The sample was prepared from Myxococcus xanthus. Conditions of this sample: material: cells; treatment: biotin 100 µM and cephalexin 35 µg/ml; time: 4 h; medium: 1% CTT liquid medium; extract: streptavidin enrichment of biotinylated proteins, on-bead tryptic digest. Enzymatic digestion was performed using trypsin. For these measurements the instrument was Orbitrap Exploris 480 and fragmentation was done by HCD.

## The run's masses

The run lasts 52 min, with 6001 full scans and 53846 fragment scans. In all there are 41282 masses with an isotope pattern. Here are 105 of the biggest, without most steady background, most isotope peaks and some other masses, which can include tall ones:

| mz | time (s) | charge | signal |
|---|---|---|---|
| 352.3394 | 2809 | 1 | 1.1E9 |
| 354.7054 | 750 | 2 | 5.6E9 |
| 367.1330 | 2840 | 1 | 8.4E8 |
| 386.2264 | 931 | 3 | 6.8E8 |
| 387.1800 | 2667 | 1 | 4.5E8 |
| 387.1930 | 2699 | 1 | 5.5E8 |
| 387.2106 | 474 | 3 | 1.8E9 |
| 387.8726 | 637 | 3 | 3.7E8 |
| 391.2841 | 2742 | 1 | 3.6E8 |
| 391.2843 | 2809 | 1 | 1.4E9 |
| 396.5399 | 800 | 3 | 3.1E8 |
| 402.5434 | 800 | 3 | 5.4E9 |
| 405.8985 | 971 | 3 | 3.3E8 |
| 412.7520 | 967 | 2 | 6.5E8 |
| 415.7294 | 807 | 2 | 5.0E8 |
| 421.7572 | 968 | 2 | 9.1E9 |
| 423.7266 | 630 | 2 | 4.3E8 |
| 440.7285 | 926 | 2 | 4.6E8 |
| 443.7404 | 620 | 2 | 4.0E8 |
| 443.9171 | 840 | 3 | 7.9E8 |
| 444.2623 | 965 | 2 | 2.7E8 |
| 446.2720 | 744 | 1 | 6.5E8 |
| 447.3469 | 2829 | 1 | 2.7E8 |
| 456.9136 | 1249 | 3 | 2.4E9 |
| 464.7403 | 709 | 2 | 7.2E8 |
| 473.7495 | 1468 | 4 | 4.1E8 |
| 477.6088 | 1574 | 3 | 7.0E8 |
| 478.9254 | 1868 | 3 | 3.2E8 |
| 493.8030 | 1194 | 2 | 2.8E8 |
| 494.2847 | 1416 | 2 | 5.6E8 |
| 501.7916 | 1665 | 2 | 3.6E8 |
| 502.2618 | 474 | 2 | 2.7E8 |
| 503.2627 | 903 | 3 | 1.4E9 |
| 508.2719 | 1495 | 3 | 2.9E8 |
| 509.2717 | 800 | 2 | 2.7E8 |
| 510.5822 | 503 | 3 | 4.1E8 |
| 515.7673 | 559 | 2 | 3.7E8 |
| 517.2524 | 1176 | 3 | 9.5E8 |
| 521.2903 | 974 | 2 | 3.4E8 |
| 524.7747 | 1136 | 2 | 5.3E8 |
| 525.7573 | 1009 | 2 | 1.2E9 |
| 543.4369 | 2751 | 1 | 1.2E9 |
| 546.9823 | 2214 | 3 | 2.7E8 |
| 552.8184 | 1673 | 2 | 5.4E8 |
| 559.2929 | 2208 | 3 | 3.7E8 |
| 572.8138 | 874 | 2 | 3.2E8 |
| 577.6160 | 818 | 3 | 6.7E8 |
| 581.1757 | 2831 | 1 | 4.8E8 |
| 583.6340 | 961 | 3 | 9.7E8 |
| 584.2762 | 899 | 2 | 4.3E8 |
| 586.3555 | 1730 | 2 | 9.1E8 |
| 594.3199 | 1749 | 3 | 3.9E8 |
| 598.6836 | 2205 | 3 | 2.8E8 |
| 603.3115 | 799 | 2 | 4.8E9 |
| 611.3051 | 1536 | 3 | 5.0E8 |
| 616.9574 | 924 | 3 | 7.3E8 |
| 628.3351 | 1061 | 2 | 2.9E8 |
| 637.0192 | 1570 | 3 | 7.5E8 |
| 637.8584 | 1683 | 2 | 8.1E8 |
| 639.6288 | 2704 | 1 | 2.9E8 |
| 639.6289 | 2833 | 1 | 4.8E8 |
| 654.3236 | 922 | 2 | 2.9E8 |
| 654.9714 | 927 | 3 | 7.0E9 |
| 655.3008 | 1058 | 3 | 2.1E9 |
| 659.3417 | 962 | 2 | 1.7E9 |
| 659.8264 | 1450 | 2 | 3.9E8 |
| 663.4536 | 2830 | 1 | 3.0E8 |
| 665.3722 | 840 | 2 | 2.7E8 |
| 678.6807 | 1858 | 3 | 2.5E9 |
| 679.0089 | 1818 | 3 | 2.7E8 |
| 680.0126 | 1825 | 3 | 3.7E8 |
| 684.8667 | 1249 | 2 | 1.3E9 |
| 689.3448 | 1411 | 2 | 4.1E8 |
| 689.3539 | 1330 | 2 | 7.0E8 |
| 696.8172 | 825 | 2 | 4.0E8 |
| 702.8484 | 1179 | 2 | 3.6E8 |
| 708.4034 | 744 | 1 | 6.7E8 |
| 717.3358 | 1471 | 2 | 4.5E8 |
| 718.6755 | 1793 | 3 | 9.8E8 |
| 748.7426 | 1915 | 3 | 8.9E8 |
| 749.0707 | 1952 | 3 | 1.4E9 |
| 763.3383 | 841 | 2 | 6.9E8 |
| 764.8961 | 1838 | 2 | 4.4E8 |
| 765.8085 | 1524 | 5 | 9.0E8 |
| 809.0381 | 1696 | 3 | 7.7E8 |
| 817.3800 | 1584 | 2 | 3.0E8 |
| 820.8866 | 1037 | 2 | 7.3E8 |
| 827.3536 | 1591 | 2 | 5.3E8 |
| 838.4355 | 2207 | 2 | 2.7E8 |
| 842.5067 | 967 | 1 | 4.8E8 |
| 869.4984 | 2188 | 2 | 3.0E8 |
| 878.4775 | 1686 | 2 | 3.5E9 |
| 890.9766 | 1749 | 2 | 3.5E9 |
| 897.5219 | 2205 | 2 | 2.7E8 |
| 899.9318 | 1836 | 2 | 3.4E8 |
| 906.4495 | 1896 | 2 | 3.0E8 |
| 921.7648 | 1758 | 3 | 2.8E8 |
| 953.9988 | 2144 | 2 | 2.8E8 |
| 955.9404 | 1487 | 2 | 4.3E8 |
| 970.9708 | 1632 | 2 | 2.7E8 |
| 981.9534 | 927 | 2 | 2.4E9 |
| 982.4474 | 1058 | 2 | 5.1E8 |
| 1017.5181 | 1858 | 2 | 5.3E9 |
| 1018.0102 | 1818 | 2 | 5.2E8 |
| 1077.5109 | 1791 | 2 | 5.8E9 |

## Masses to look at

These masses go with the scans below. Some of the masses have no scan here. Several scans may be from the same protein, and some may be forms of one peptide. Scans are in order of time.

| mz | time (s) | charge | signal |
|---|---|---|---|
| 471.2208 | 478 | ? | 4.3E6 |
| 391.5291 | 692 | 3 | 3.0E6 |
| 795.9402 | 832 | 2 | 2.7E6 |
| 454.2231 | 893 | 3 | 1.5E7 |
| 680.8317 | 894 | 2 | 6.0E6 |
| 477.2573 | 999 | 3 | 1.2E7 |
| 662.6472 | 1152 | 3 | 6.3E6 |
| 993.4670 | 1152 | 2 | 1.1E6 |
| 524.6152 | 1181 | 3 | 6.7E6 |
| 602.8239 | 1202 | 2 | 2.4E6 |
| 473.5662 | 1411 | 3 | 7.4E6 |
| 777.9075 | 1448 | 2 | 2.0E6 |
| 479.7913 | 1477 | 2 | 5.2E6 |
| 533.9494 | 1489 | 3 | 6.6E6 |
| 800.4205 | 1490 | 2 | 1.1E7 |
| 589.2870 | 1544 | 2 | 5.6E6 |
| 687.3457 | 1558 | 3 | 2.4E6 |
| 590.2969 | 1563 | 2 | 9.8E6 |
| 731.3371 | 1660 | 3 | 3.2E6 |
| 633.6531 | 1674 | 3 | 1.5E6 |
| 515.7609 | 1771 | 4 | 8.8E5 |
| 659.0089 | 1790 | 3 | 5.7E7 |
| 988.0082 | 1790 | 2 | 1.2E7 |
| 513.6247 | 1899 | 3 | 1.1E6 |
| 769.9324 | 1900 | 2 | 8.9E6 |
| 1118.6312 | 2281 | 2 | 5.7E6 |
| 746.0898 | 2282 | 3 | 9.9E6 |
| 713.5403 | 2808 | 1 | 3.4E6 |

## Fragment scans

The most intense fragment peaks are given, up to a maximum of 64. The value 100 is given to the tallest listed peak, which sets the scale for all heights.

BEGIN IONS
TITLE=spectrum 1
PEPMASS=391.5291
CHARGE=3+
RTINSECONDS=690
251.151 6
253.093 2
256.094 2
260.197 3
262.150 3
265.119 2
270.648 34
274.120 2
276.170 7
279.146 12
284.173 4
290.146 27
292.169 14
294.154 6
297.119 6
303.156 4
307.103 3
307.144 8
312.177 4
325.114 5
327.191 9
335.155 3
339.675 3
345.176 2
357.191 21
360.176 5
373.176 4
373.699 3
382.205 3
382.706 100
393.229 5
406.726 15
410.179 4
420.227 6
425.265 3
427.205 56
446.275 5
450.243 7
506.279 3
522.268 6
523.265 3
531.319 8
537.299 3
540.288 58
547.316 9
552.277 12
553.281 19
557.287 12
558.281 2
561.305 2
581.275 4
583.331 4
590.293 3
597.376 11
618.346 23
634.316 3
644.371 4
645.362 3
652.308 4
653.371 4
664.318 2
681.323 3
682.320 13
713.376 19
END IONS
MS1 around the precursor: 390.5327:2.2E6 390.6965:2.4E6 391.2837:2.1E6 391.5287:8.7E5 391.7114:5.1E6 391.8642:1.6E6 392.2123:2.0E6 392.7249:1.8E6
Matched peaks: 307.14 y2 +C[Carbamidomethyl]K, 420.23 y3 +I, 557.29 y4 +H, 279.15 y4^2+, 713.38 y6 +GV, 357.19 y6^2+, 406.73 y7^2+ +V, 450.24 y8^2+ +S, 522.27 y10^2+ +GS, 256.09 b3-H2O
Candidate peptides:
* EGSSVGVHIC[Carbamidomethyl]K (prob. 99%)

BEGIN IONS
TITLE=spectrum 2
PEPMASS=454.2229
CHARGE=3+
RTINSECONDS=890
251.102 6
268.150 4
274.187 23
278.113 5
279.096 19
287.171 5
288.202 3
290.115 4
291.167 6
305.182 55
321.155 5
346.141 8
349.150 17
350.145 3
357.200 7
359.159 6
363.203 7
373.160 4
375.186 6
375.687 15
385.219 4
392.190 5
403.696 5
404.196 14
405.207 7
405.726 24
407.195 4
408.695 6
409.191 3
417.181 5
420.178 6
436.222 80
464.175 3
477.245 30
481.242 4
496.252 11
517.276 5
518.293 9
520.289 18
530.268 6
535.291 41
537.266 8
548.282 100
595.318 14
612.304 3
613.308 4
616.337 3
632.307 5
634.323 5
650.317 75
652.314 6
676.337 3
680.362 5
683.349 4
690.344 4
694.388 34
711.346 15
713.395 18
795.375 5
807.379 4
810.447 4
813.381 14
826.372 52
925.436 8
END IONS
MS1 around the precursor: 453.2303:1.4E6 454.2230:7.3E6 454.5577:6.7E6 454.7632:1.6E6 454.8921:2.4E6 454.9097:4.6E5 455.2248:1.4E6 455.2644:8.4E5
Matched peaks: 305.18 y3 +ASK, 436.22 y4 +M, 535.29 y5 +V, 268.15 y5^2+, 650.32 y6 +D, 813.38 y7 +Y, 407.20 y7^2+, 363.20 b3 +KAY, 477.25 b5 +GG, 548.28 b6 +A, 711.35 b7 +Y, 826.37 b8 +D, 925.44 b9 +V, 287.17 y3-H2O, 517.28 y5-H2O, 632.31 y6-H2O, 795.38 y7-H2O, 530.27 b6-H2O, 520.29 a6, 683.35 a7, 251.10 internal YD-CO, 278.11 internal YGG, 279.10 internal YD, 290.12 internal MAS, 346.14 internal DVM, 349.15 internal AYGG, 417.18 internal DVMA
Candidate peptides:
* KAYGGAYDVMASK (prob. 99%)

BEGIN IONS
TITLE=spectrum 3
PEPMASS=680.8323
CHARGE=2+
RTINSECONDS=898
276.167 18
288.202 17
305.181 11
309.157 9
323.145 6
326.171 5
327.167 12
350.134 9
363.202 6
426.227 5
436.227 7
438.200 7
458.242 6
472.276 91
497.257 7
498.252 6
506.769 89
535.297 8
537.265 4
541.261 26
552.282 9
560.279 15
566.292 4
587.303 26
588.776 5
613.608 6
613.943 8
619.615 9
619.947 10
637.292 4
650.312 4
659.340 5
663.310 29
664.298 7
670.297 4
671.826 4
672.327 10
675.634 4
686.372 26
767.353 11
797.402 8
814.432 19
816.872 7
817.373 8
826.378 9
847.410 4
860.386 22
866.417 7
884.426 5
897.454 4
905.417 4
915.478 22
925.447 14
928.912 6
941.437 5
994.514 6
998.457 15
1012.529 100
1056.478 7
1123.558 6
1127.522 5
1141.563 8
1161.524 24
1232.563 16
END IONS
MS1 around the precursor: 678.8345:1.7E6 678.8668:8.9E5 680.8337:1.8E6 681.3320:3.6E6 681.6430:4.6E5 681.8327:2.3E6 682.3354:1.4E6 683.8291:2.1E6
Same neutral mass and time as scan 2, whose b3, b8, b9, y3, y4, y5 and y6 are here too. So it is probably the same peptide, though this scan can't settle it alone.
Matched peaks: none
Candidate peptides: unidentified

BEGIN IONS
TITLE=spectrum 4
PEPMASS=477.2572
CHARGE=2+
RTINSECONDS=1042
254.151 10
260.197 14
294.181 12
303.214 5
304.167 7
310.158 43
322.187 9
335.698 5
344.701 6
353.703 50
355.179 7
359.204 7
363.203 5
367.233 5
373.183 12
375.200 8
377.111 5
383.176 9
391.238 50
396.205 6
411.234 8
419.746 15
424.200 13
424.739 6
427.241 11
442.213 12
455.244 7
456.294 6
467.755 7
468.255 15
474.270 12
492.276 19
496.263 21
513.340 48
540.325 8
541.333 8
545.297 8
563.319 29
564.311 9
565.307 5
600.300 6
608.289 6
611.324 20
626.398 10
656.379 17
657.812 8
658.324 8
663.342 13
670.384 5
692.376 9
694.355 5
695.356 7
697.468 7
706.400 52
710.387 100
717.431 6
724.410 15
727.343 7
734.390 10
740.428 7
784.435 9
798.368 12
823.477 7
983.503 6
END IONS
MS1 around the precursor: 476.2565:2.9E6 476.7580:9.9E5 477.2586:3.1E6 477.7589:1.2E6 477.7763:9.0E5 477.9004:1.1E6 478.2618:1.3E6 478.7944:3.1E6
Matched peaks: 294.18 y2 +FK, 391.24 y3 +P, 563.32 y5 +AT, 710.39 y6 +F, 419.75 y7^2+ +K, 474.27 y4-H2O, 692.38 y6-H2O, 411.23 y7-NH3^2+, 373.18 b3-H2O, 363.20 a3, 468.26 precursor-H2O^2+
Candidate peptides:
* DKFATPFK (prob. 99%)

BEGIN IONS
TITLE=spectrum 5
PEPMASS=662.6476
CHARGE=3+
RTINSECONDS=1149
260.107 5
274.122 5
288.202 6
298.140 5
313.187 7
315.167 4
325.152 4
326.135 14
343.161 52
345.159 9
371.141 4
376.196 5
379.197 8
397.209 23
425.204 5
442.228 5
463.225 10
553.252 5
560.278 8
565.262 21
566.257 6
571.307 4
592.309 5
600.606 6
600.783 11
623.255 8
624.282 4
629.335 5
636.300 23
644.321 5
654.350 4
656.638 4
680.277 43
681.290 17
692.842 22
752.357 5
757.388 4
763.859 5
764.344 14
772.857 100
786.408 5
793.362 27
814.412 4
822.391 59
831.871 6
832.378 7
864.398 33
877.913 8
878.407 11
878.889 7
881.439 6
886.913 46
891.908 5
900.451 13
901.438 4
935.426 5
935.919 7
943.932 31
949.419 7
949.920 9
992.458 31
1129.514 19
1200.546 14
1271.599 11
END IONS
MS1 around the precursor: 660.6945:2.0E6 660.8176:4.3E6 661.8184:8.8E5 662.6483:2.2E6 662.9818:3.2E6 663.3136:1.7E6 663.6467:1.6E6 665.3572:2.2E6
Matched peaks: 376.20 y4, 463.23 y5 +S, 623.26 y6 +C[Carbamidomethyl], 680.28 y7 +G, 793.36 y8 +L, 864.40 y9 +A, 992.46 y10 +Q, 1129.51 y11 +H, 565.26 y11^2+, 1200.55 y12 +A, 600.78 y12^2+, 1271.60 y13 +A, 636.30 y13^2+, 692.84 y14^2+ +L, 772.86 y15^2+ +C[Carbamidomethyl], 822.39 y16^2+ +V, 886.91 y17^2+ +E, 943.93 y18^2+ +N, 343.16 b3 +VNE, 442.23 b4 +V, 763.86 y15-H2O^2+, 764.34 y15-NH3^2+, 877.91 y17-H2O^2+, 878.41 y17-NH3^2+, 935.43 y18-NH3^2+, 325.15 b3-H2O, 326.14 b3-NH3, 425.20 b4-NH3, 315.17 a3, 656.64 precursor-H2O^3+, 260.11 internal VC[Carbamidomethyl], 274.12 internal C[Carbamidomethyl]L, 313.19 internal QAL, 345.16 internal C[Carbamidomethyl]LA, 935.92 y18-NH3^2+ isotope
Candidate peptides:
* VNEVC[Carbamidomethyl]LAAHQALGC[Carbamidomethyl]SGGSR (prob. 99%)

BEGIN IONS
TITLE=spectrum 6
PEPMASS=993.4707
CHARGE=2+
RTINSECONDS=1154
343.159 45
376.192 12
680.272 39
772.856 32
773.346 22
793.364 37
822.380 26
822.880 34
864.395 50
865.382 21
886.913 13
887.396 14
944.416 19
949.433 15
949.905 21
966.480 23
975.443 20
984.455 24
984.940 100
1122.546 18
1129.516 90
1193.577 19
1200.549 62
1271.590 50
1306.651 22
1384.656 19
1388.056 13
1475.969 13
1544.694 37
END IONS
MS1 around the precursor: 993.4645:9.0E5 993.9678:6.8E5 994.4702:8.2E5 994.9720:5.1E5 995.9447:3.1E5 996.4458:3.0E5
The same neutral mass as scan 5, in a different charge state and at about the same time. Recurring here: scan 5's y8, y9, y11, y12, y13, y15^2+, y16^2+ and y17^2+.
Matched peaks: 376.19 y4, 680.27 y7 +GC[Carbamidomethyl]S, 793.36 y8 +L, 864.40 y9 +A, 1129.52 y11 +HQ, 1200.55 y12 +A, 1271.59 y13 +A, 1384.66 y14 +L, 1544.69 y15 +C[Carbamidomethyl], 772.86 y15^2+, 822.38 y16^2+ +V, 886.91 y17^2+ +E, 343.16 b3 +VNE, 1122.55 b10, 1193.58 b11 +A, 1306.65 b12 +L, 975.44 y10-NH3, 984.46 precursor-H2O^2+, 984.94 precursor-NH3^2+, 822.88 y16^2+ isotope
Candidate peptides:
* VNEVC[Carbamidomethyl]LAAHQALGC[Carbamidomethyl]SGGSR (prob. 99%)

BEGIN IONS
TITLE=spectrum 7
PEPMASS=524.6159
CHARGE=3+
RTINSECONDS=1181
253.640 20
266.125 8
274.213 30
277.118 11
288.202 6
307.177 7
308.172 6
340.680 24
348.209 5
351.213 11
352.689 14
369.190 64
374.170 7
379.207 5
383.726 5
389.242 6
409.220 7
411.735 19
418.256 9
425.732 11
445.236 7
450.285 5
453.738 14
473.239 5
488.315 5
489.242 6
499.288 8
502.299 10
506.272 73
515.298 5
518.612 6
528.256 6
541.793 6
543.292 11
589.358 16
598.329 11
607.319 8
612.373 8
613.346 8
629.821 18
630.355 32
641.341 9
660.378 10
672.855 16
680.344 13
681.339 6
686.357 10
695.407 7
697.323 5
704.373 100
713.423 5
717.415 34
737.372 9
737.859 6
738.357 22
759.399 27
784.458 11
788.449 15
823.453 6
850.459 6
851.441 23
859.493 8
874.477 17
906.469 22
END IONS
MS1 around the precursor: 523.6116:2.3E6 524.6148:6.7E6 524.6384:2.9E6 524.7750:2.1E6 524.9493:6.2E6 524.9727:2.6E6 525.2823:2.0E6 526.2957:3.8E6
Matched peaks: 409.22 y3 +AYR, 506.27 y4 +P, 253.64 y4^2+, 607.32 y5 +T, 704.37 y6 +P, 352.69 y6^2+, 874.48 y8 +GI, 541.79 y10^2+ +AH, 672.86 y12^2+ +YV, 489.24 y4-NH3, 686.36 y6-H2O, 374.17 b3-NH3, 473.24 b4-NH3, 543.29 b5-H2O, 681.34 b6-NH3, 340.68 b6-H2O^2+, 737.37 b7-H2O, 738.36 b7-NH3, 369.19 b7-H2O^2+, 850.46 b8-H2O, 851.44 b8-NH3, 425.73 b8-H2O^2+, 518.61 precursor-H2O^3+, 266.13 internal AHG, 308.17 internal VAH, 379.21 internal AHGI
Candidate peptides:
* QVYVAHGIPTPAYR (prob. 99%)
Another precursor seems to contribute: AAFEQDVLR (2+, m/z 524.77): 288.20 y2, 502.30 y4, 630.36 y5, 759.40 y6, 906.47 y7

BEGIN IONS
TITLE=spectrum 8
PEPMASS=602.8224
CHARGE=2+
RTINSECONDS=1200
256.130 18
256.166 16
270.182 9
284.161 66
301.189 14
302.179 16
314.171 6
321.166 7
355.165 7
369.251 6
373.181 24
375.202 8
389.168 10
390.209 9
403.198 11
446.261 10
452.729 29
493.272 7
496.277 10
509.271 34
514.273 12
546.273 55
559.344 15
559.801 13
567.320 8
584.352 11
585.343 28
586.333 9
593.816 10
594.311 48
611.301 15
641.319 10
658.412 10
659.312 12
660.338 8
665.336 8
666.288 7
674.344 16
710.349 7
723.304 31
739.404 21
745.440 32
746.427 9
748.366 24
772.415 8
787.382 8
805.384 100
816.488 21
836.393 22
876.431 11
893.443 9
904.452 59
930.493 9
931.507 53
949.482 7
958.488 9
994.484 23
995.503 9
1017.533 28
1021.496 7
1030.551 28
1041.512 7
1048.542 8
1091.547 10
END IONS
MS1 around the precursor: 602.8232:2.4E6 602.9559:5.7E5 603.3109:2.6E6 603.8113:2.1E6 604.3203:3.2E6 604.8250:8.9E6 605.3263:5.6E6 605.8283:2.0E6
Matched peaks: 375.20 y3 +AER, 666.29 y6 +GM[Oxidation]S, 723.30 y7 +G, 836.39 y8 +L, 949.48 y9 +L, 1048.54 y10 +V, 256.17 b3 +VGV, 369.25 b4 +L, 659.31 y7-CH4SO, 1030.55 y10-H2O, 593.82 precursor-H2O^2+, 594.31 precursor-NH3^2+
Candidate peptides:
* VGVLLGGM[Oxidation]SAER (prob. 85%)
* SSVDASVLEVAK (prob. 5%)
The evidence is split between these peptides.

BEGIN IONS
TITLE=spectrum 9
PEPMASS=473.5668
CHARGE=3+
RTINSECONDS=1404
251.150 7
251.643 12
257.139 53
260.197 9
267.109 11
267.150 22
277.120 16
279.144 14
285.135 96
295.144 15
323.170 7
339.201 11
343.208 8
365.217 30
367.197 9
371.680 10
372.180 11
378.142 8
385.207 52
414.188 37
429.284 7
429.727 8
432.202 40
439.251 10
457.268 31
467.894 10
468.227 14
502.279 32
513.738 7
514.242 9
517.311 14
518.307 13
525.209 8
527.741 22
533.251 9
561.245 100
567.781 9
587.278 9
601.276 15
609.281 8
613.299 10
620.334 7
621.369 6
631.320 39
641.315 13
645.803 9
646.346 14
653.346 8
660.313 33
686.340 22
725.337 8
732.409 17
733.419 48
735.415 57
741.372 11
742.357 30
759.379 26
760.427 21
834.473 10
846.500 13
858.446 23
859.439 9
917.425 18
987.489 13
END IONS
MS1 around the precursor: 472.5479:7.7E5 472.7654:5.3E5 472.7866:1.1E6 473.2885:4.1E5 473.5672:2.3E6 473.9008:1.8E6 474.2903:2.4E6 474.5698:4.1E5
Matched peaks: 365.22 y3 +FAK, 502.28 y4 +H, 251.64 y4^2+, 631.32 y5 +E, 759.38 y6 +Q, 858.45 y7 +V, 429.73 y7^2+, 987.49 y8 +E, 567.78 y9^2+ +F, 641.32 y10^2+ +F, 285.14 b2 +HF, 432.20 b3 +F, 561.25 b4 +E, 660.31 b5 +V, 917.43 b7 +QE, 527.74 b8^2+ +H, 601.28 b9^2+ +F, 741.37 y6-H2O, 742.36 y6-NH3, 371.68 y6-NH3^2+, 414.19 b3-H2O, 257.14 a2, 533.25 a4, 467.89 precursor-NH3^3+, 267.11 internal EH, 267.15 internal FF-CO, 277.12 internal FE, 295.14 internal FF, 468.23 precursor-NH3^3+ isotope
Candidate peptides:
* HFFEVQEHFAK (prob. 99%)

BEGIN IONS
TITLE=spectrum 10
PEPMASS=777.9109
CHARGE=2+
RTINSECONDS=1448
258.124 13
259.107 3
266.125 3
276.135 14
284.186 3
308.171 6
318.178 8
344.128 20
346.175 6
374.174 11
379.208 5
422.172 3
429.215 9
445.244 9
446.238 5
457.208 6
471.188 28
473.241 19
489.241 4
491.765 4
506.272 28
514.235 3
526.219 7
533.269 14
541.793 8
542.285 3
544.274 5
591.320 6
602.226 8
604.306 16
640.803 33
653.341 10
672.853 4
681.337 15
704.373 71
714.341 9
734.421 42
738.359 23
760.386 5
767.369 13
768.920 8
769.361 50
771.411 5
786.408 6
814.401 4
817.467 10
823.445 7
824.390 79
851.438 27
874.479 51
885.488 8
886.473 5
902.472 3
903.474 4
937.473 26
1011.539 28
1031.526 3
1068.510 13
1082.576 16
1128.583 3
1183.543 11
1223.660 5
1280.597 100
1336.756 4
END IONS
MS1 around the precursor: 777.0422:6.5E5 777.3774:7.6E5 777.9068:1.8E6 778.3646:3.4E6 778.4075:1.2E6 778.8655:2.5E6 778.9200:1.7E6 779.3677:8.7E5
Against scan 7, this peptide measures about 17.02 Da lighter. Recurring here: scan 7's y4, y6, y8, y10^2+ and y12^2+.
Matched peaks: 506.27 y4, 704.37 y6 +PT, 817.47 y7 +I, 874.48 y8 +G, 1011.54 y9 +H, 1082.58 y10 +A, 541.79 y10^2+, 591.32 y11^2+ +V, 672.85 y12^2+ +Y, 374.17 b3 +[Gln->pyro-Glu]-QVY, 473.24 b4 +V, 544.27 b5 +A, 681.34 b6 +H, 738.36 b7 +G, 851.44 b8 +I, 489.24 y4-NH3, 1031.53 b10-H2O, 1128.58 b11-H2O, 346.18 a3, 445.24 a4, 653.34 a6, 823.45 a8, 266.13 internal AHG, 308.17 internal VAH, 379.21 internal AHGI
Candidate peptides:
* [Gln->pyro-Glu]-QVYVAHGIPTPAYR (prob. 90%)
Another precursor seems to contribute: QFPDMIGYASQGGGK (2+, m/z 778.37): 276.14 b2, 318.18 y4, 446.24 y5, 533.27 y6, 604.31 y7, 767.37 y8, 824.39 y9, 937.47 y10, 1068.51 y11, 1183.54 y12, 1280.60 y13

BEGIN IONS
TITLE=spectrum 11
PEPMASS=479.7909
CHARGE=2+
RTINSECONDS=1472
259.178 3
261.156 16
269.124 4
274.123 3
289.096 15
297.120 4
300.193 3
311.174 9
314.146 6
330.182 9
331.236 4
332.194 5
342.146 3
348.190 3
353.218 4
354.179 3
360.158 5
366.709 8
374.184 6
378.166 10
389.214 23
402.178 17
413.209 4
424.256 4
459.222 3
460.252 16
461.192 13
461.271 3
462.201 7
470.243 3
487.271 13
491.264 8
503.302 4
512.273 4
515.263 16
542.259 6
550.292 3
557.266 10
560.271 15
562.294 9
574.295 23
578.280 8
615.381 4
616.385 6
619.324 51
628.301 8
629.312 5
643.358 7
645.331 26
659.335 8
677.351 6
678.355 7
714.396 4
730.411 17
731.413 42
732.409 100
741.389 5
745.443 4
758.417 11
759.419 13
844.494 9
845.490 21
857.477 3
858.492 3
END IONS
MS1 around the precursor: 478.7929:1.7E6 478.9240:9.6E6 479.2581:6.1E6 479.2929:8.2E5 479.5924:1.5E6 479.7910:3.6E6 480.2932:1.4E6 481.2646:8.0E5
Matched peaks: 331.24 y3 +LKA, 491.26 y4 +C[Carbamidomethyl], 619.32 y6 +GA, 732.41 y7 +L, 366.71 y7^2+, 845.49 y8 +L, 289.10 internal GAC[Carbamidomethyl], 402.18 internal LGAC[Carbamidomethyl]
Candidate peptides:
* LLLGAC[Carbamidomethyl]LKA (prob. 99%)
Another precursor seems to contribute: TEFTVVLANAGANK (3+, m/z 478.92): 261.16 y2, 332.19 y3, 378.17 b3, 389.21 y4, 460.25 y5, 574.30 y6, 578.28 b5, 645.33 y7, 677.35 b6, 758.42 y8

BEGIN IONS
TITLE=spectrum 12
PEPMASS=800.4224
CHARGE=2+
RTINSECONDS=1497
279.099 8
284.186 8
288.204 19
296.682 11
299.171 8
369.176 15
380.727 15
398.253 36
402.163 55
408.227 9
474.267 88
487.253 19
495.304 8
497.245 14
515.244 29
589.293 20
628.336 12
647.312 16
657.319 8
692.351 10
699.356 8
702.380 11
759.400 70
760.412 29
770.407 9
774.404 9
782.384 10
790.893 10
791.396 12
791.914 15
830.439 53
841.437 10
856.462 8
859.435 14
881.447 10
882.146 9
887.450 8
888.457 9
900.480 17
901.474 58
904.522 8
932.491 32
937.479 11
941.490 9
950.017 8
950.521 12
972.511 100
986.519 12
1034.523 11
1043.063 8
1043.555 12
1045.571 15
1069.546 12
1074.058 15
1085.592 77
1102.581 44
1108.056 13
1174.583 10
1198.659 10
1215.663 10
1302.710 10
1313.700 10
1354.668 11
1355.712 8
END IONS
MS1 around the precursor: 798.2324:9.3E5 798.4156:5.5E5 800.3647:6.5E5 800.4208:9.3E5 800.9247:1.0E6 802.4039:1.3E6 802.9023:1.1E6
Matched peaks: 474.27 y4, 589.29 y5 +D, 702.38 y6 +I, 759.40 y7 +G, 830.44 y8 +A, 901.47 y9 +A, 972.51 y10 +A, 1085.59 y11 +I, 1198.66 y12 +I, 1313.70 y13 +D, 402.16 b4, 515.24 b5 +I, 628.34 b6 +I, 699.36 b7 +A, 770.41 b8 +A, 841.44 b9 +A, 497.25 b5-H2O, 881.45 b10-NH3, 487.25 a5, 791.91 precursor-NH3^2+
Candidate peptides:
* SAQDIIAAAGIDPTTR (prob. 99%)

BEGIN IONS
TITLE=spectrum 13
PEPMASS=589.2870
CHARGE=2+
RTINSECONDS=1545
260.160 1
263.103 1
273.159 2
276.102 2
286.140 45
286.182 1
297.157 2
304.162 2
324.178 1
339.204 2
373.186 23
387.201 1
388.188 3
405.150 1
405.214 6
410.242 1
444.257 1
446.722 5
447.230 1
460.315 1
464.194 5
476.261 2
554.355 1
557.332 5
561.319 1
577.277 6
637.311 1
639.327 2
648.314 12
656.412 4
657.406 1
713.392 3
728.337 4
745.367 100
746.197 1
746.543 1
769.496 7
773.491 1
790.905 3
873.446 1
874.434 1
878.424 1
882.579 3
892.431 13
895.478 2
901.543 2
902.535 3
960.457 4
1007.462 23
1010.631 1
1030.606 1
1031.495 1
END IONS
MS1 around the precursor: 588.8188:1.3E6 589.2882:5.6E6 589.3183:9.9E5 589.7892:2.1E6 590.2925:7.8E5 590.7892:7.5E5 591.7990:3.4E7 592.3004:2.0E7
Matched peaks: 304.16 y2 +ER, 464.19 y3 +C[Carbamidomethyl], 577.28 y4 +L, 648.31 y5 +A, 745.37 y6 +P, 373.19 y6^2+, 892.43 y7 +F, 446.72 y7^2+, 1007.46 y8 +D, 286.14 b3 +GID, 728.34 y6-NH3, 263.10 internal DF
Candidate peptides:
* GIDFPALC[Carbamidomethyl]ER (prob. 99%)

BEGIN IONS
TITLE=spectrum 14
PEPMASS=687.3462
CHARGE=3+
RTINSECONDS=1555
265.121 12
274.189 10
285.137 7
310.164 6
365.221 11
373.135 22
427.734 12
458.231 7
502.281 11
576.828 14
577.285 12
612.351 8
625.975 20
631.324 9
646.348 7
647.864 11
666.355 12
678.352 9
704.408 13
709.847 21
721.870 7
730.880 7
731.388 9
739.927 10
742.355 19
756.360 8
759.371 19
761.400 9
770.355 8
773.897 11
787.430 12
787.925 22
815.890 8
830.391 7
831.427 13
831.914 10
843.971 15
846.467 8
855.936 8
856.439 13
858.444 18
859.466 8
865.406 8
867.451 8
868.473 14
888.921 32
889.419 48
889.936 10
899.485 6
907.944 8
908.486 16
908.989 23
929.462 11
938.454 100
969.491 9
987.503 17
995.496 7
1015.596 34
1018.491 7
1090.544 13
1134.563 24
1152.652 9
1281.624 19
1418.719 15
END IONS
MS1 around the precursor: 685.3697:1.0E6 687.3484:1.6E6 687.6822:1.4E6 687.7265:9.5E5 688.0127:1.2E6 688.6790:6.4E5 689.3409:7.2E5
Against scan 9, this peptide measures about 641.34 Da heavier. Shared peaks include scan 9's y3, y4, y5, y6, y7 and y8.
Matched peaks: 365.22 y3 +FAK, 502.28 y4 +H, 631.32 y5 +E, 759.37 y6 +Q, 858.44 y7 +V, 987.50 y8 +E, 1134.56 y9 +F, 1281.62 y10 +F, 709.85 y11^2+ +H, 773.90 y12^2+ +K, 888.92 y14^2+ +DD, 938.45 y15^2+ +V, 625.98 y15^3+, 742.36 y6-NH3, 969.49 y8-H2O, 929.46 y15-H2O^2+, 761.40 b7-H2O, 889.42 y14^2+ isotope
Candidate peptides:
* AIVDDKHFFEVQEHFAK (prob. 99%)

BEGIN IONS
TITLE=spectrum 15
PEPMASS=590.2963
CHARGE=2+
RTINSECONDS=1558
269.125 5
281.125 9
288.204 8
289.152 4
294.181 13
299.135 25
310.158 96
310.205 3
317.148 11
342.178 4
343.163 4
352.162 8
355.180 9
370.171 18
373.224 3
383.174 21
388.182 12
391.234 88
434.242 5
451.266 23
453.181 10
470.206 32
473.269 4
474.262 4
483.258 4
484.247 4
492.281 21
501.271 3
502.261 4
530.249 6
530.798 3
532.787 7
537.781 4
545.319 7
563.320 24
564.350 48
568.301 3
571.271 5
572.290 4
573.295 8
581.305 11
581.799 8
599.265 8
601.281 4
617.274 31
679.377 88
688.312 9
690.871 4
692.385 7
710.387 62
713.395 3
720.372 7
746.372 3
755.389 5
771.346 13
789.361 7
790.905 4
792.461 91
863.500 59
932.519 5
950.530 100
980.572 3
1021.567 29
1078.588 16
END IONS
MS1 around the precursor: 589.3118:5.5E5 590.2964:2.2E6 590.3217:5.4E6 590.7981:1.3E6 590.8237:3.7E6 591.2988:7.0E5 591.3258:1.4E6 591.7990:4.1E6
Compared with scan 4, this peptide measures about 226.08 Da heavier. The peaks in common include scan 4's y2, y3, y5 and y6. Moved by the same mass, divided by the ion's charge: scan 4's y7^2+ to 532.79.
Matched peaks: 294.18 y2 +FK, 391.23 y3 +P, 492.28 y4 +T, 563.32 y5 +A, 710.39 y6 +F, 532.79 y7^2+ +K[Biotin], 470.21 b2 +DK[Biotin], 617.27 b3 +F, 688.31 b4 +A, 789.36 b5 +T, 373.22 y3-H2O, 453.18 b2-NH3, 599.27 b3-H2O, 771.35 b5-H2O
Candidate peptides:
* DK[Biotin]FATPFK (prob. 90%)

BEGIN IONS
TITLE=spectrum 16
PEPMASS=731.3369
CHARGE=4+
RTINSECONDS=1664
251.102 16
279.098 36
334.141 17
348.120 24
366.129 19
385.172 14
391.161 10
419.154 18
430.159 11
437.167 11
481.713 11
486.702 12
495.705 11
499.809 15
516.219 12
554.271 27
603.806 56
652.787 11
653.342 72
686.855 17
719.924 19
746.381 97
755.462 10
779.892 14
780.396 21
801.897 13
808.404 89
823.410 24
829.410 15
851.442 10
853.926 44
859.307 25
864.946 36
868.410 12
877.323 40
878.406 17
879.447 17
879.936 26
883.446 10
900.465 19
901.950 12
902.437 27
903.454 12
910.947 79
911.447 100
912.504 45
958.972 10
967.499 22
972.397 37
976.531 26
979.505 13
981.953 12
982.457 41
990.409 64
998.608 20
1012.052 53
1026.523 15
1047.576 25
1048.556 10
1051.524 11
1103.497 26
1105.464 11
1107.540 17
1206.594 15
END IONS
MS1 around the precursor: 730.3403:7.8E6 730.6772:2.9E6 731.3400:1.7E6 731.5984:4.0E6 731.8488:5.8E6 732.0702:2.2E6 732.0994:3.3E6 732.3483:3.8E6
Matched peaks: none
Candidate peptides: unknown

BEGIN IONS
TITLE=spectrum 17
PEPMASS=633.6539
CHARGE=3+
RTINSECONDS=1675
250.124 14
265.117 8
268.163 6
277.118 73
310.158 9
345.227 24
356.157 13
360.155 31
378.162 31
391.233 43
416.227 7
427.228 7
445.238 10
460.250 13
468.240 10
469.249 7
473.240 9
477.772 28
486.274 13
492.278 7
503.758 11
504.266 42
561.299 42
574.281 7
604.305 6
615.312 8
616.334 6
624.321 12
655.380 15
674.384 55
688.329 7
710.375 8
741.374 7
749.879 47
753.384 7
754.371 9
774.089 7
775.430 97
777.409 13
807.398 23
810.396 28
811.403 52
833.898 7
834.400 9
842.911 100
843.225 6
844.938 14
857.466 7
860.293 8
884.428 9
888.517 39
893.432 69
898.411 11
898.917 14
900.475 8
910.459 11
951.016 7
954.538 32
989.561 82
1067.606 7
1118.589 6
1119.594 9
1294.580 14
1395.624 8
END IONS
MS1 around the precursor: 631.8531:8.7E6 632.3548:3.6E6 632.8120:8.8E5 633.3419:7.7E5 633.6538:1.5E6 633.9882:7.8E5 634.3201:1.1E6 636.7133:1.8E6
Matched peaks: 391.23 y3 +PFK, 492.28 y4 +T, 749.88 y10^2+, 807.40 y11^2+ +D, 842.91 y12^2+ +A, 893.43 y13^2+ +T, 833.90 y12-H2O^2+, 834.40 y12-NH3^2+, 884.43 y13-H2O^2+, 268.16 b3-H2O
Candidate peptides:
* LTADYRDK[Biotin]FATPFK (prob. 85%)

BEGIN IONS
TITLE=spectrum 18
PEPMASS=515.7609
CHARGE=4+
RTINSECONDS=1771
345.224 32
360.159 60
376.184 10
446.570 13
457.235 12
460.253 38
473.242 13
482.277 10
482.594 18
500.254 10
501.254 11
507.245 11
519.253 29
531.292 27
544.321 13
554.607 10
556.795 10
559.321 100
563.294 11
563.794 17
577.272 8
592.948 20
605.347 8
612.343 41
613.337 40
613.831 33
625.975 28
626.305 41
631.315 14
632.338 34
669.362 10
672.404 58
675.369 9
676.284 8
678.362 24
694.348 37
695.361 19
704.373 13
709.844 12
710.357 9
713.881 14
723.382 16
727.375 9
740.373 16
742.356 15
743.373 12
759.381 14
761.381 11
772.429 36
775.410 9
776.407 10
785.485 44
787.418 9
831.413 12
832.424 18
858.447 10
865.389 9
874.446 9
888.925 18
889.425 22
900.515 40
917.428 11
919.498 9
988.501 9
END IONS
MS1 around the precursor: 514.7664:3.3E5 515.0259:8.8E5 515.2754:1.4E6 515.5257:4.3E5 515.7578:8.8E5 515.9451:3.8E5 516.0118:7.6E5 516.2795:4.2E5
Same neutral mass as scan 14, in a different charge state, but 4 min later. The peaks in common include that scan's y5, y6, y7, y11^2+, y14^2+ and y15^3+.
Matched peaks: 631.32 y5, 759.38 y6 +Q, 858.45 y7 +V, 709.84 y11^2+, 831.41 y13^2+ +DK, 554.61 y13^3+, 888.93 y14^2+ +D, 592.95 y14^3+, 625.98 y15^3+ +V, 742.36 y6-NH3, 761.38 b7-H2O, 626.31 y15^3+ isotope, 889.43 y14^2+ isotope
Candidate peptides:
* AIVDDKHFFEVQEHFAK (prob. 90%)
Another precursor seems to contribute: KFDAGIAEIISHYPPDRK (4+, m/z 515.03): 519.25 b5, 612.34 y5, 632.34 b6, 775.41 y6, 832.42 b8

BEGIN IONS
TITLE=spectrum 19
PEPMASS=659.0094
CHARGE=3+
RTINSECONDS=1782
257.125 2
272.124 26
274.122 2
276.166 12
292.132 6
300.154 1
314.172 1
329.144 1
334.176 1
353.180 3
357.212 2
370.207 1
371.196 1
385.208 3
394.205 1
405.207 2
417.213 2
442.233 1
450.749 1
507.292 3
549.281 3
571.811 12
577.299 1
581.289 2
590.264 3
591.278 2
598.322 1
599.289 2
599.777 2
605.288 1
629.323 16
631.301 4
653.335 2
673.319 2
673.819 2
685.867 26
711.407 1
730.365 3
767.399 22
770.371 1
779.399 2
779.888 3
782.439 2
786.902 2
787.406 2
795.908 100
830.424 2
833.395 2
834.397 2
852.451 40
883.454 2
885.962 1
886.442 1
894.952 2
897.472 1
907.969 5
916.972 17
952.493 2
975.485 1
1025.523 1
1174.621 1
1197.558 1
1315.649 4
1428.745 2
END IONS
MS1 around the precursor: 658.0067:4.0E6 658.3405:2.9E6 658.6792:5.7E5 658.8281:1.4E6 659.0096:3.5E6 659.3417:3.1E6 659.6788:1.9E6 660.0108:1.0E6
Matched peaks: 276.17 y2 +TR, 405.21 y3 +E, 631.30 y5 +PE, 787.41 y6 +R, 394.21 y6^2+, 450.75 y7^2+ +I, 507.29 y8^2+ +I, 571.81 y9^2+ +E, 629.32 y10^2+ +D, 685.87 y11^2+ +I, 767.40 y12^2+ +Y, 795.91 y13^2+ +G, 852.45 y14^2+ +L, 916.97 y15^2+ +E, 952.49 y16^2+ +A, 272.12 b3 +AAE, 385.21 b4 +L, 442.23 b5 +G, 605.29 b6 +Y, 833.40 b8 +ID, 770.37 y6-NH3, 883.45 y7-NH3, 786.90 y13-H2O^2+, 907.97 y15-H2O^2+, 357.21 a4, 577.30 a6, 653.34 precursor-NH3^3+, 300.15 internal ELG, 314.17 internal AEL, 334.18 internal LGY
Candidate peptides:
* AAELGYIDEIIRPEETR (prob. 99%)

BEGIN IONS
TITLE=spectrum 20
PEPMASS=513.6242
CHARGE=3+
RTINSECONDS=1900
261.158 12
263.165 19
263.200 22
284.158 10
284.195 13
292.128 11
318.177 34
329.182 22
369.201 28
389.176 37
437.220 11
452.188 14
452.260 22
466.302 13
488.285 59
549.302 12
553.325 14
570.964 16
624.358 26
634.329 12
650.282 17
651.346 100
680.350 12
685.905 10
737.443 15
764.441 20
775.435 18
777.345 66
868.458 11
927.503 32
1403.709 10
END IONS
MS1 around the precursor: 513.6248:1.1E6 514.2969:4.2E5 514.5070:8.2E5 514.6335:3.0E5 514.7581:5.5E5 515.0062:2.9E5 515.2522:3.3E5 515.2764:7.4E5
Matched peaks: 261.16 y2 +NK, 318.18 y3 +G, 488.29 y5 +GI, 651.35 y6 +Y, 764.44 y7 +I, 927.50 y8 +Y, 284.20 b3 +AVI, 775.44 b7, 634.33 y6-NH3, 466.30 b5-H2O, 292.13 internal QY, 329.18 internal SLQ
Candidate peptides:
* AVISLQYIYGIGNK (prob. 99%)
Another precursor seems to contribute: EDVDVHDGLEHALAALGHR (4+, m/z 514.26): 369.20 y3, 553.33 y5, 624.36 y6, 737.44 y7

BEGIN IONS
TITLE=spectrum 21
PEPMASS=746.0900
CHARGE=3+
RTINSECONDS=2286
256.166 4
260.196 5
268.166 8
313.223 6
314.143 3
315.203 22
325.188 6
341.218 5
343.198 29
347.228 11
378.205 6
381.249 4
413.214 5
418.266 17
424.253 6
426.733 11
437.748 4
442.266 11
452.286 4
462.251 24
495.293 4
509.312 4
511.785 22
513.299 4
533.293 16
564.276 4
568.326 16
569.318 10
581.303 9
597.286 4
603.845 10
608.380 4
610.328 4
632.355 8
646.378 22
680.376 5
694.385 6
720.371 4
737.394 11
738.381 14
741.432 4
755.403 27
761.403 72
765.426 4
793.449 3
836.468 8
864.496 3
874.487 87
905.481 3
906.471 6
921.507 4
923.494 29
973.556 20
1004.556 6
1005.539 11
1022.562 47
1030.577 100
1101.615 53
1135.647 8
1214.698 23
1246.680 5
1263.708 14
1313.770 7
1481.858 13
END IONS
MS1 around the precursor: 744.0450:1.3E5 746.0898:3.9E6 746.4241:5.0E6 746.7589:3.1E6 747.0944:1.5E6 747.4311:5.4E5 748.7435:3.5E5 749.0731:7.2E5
Matched peaks: 260.20 y2 +IK, 347.23 y3 +S, 418.27 y4 +A, 533.29 y5 +D, 646.38 y6 +I, 761.40 y7 +D, 874.49 y8 +L, 437.75 y8^2+, 973.56 y9 +V, 1030.58 y10 +G, 1101.62 y11 +A, 1214.70 y12 +L, 1313.77 y13 +V, 1481.86 y15 +PA, 741.43 y15^2+, 343.20 b4, 442.27 b5 +V, 513.30 b6 +A, 755.40 b8 +NQ, 923.49 b10 +PA, 1022.56 b11 +V, 1135.65 b12 +L, 1263.71 b14 +AG, 325.19 b4-H2O, 424.25 b5-H2O, 495.29 b6-H2O, 737.39 b8-H2O, 738.38 b8-NH3, 905.48 b10-H2O, 906.47 b10-NH3, 1004.56 b11-H2O, 1005.54 b11-NH3, 1246.68 b14-NH3, 315.20 a4, 256.17 internal VGV, 268.17 internal PAV, 341.22 internal VLAG, 381.25 internal PAVL, 413.21 internal VANQ, 452.29 internal PAVLA, 509.31 internal PAVLAG
Candidate peptides:
* SVGVVANQPAVLAGVLDIDASIK (prob. 99%)

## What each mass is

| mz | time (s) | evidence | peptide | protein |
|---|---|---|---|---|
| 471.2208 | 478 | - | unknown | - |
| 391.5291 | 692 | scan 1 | EGSSVGVHIC[Carbamidomethyl]K | ddl |
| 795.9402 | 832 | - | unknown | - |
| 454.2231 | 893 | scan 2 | KAYGGAYDVMASK | pccB |
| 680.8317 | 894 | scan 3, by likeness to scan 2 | KAYGGAYDVMASK | pccB |
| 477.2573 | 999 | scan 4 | DKFATPFK | pccB |
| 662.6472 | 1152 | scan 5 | VNEVC[Carbamidomethyl]LAAHQALGC[Carbamidomethyl]SGGSR | ddl |
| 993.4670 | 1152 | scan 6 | VNEVC[Carbamidomethyl]LAAHQALGC[Carbamidomethyl]SGGSR | ddl |
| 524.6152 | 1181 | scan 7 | QVYVAHGIPTPAYR | ddl |
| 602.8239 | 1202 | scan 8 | VGVLLGGM[Oxidation]SAER | ddl |
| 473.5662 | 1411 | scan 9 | HFFEVQEHFAK | pccB |
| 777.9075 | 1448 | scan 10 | [Gln->pyro-Glu]-QVYVAHGIPTPAYR | ddl |
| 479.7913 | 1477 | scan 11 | LLLGAC[Carbamidomethyl]LKA | ddl |
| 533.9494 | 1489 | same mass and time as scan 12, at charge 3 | SAQDIIAAAGIDPTTR | rpsM |
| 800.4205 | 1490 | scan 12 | SAQDIIAAAGIDPTTR | rpsM |
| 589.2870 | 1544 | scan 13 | GIDFPALC[Carbamidomethyl]ER | ddl |
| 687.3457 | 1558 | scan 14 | AIVDDKHFFEVQEHFAK | pccB |
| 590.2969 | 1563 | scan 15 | DK[Biotin]FATPFK | pccB |
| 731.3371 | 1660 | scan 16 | unknown | - |
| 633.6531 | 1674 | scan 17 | LTADYRDK[Biotin]FATPFK | pccB |
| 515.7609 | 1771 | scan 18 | AIVDDKHFFEVQEHFAK | pccB |
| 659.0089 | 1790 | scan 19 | AAELGYIDEIIRPEETR | pccB |
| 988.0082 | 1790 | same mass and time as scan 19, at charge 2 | AAELGYIDEIIRPEETR | pccB |
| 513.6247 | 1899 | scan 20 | AVISLQYIYGIGNK | rpsM |
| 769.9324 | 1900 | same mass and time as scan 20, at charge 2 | AVISLQYIYGIGNK | rpsM |
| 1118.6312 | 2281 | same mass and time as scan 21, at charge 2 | SVGVVANQPAVLAGVLDIDASIK | pccB |
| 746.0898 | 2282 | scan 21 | SVGVVANQPAVLAGVLDIDASIK | pccB |
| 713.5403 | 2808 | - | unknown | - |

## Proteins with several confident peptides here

- Scans 1, 5, 6, 7, 8, 10, 11 and 13: 6 peptides of D-alanine--D-alanine ligase (ddl, Q1D0T3). These scans cover residues 18-29, 115-128, 156-166, 246-264 and 300-318 of its 318 residues.
- Scans 2, 4, 9, 14, 15, 17, 18, 19 and 21: 7 peptides of Propionyl-CoA carboxylase beta chain (pccB, Q1DDA0). These scans cover residues 295-311, 324-346, 406-418 and 463-493 of its 520 residues.
- Scans 12 and 20: 2 peptides of Small ribosomal subunit protein uS13 (rpsM, Q1D751). These scans cover residues 15-44 of its 127 residues.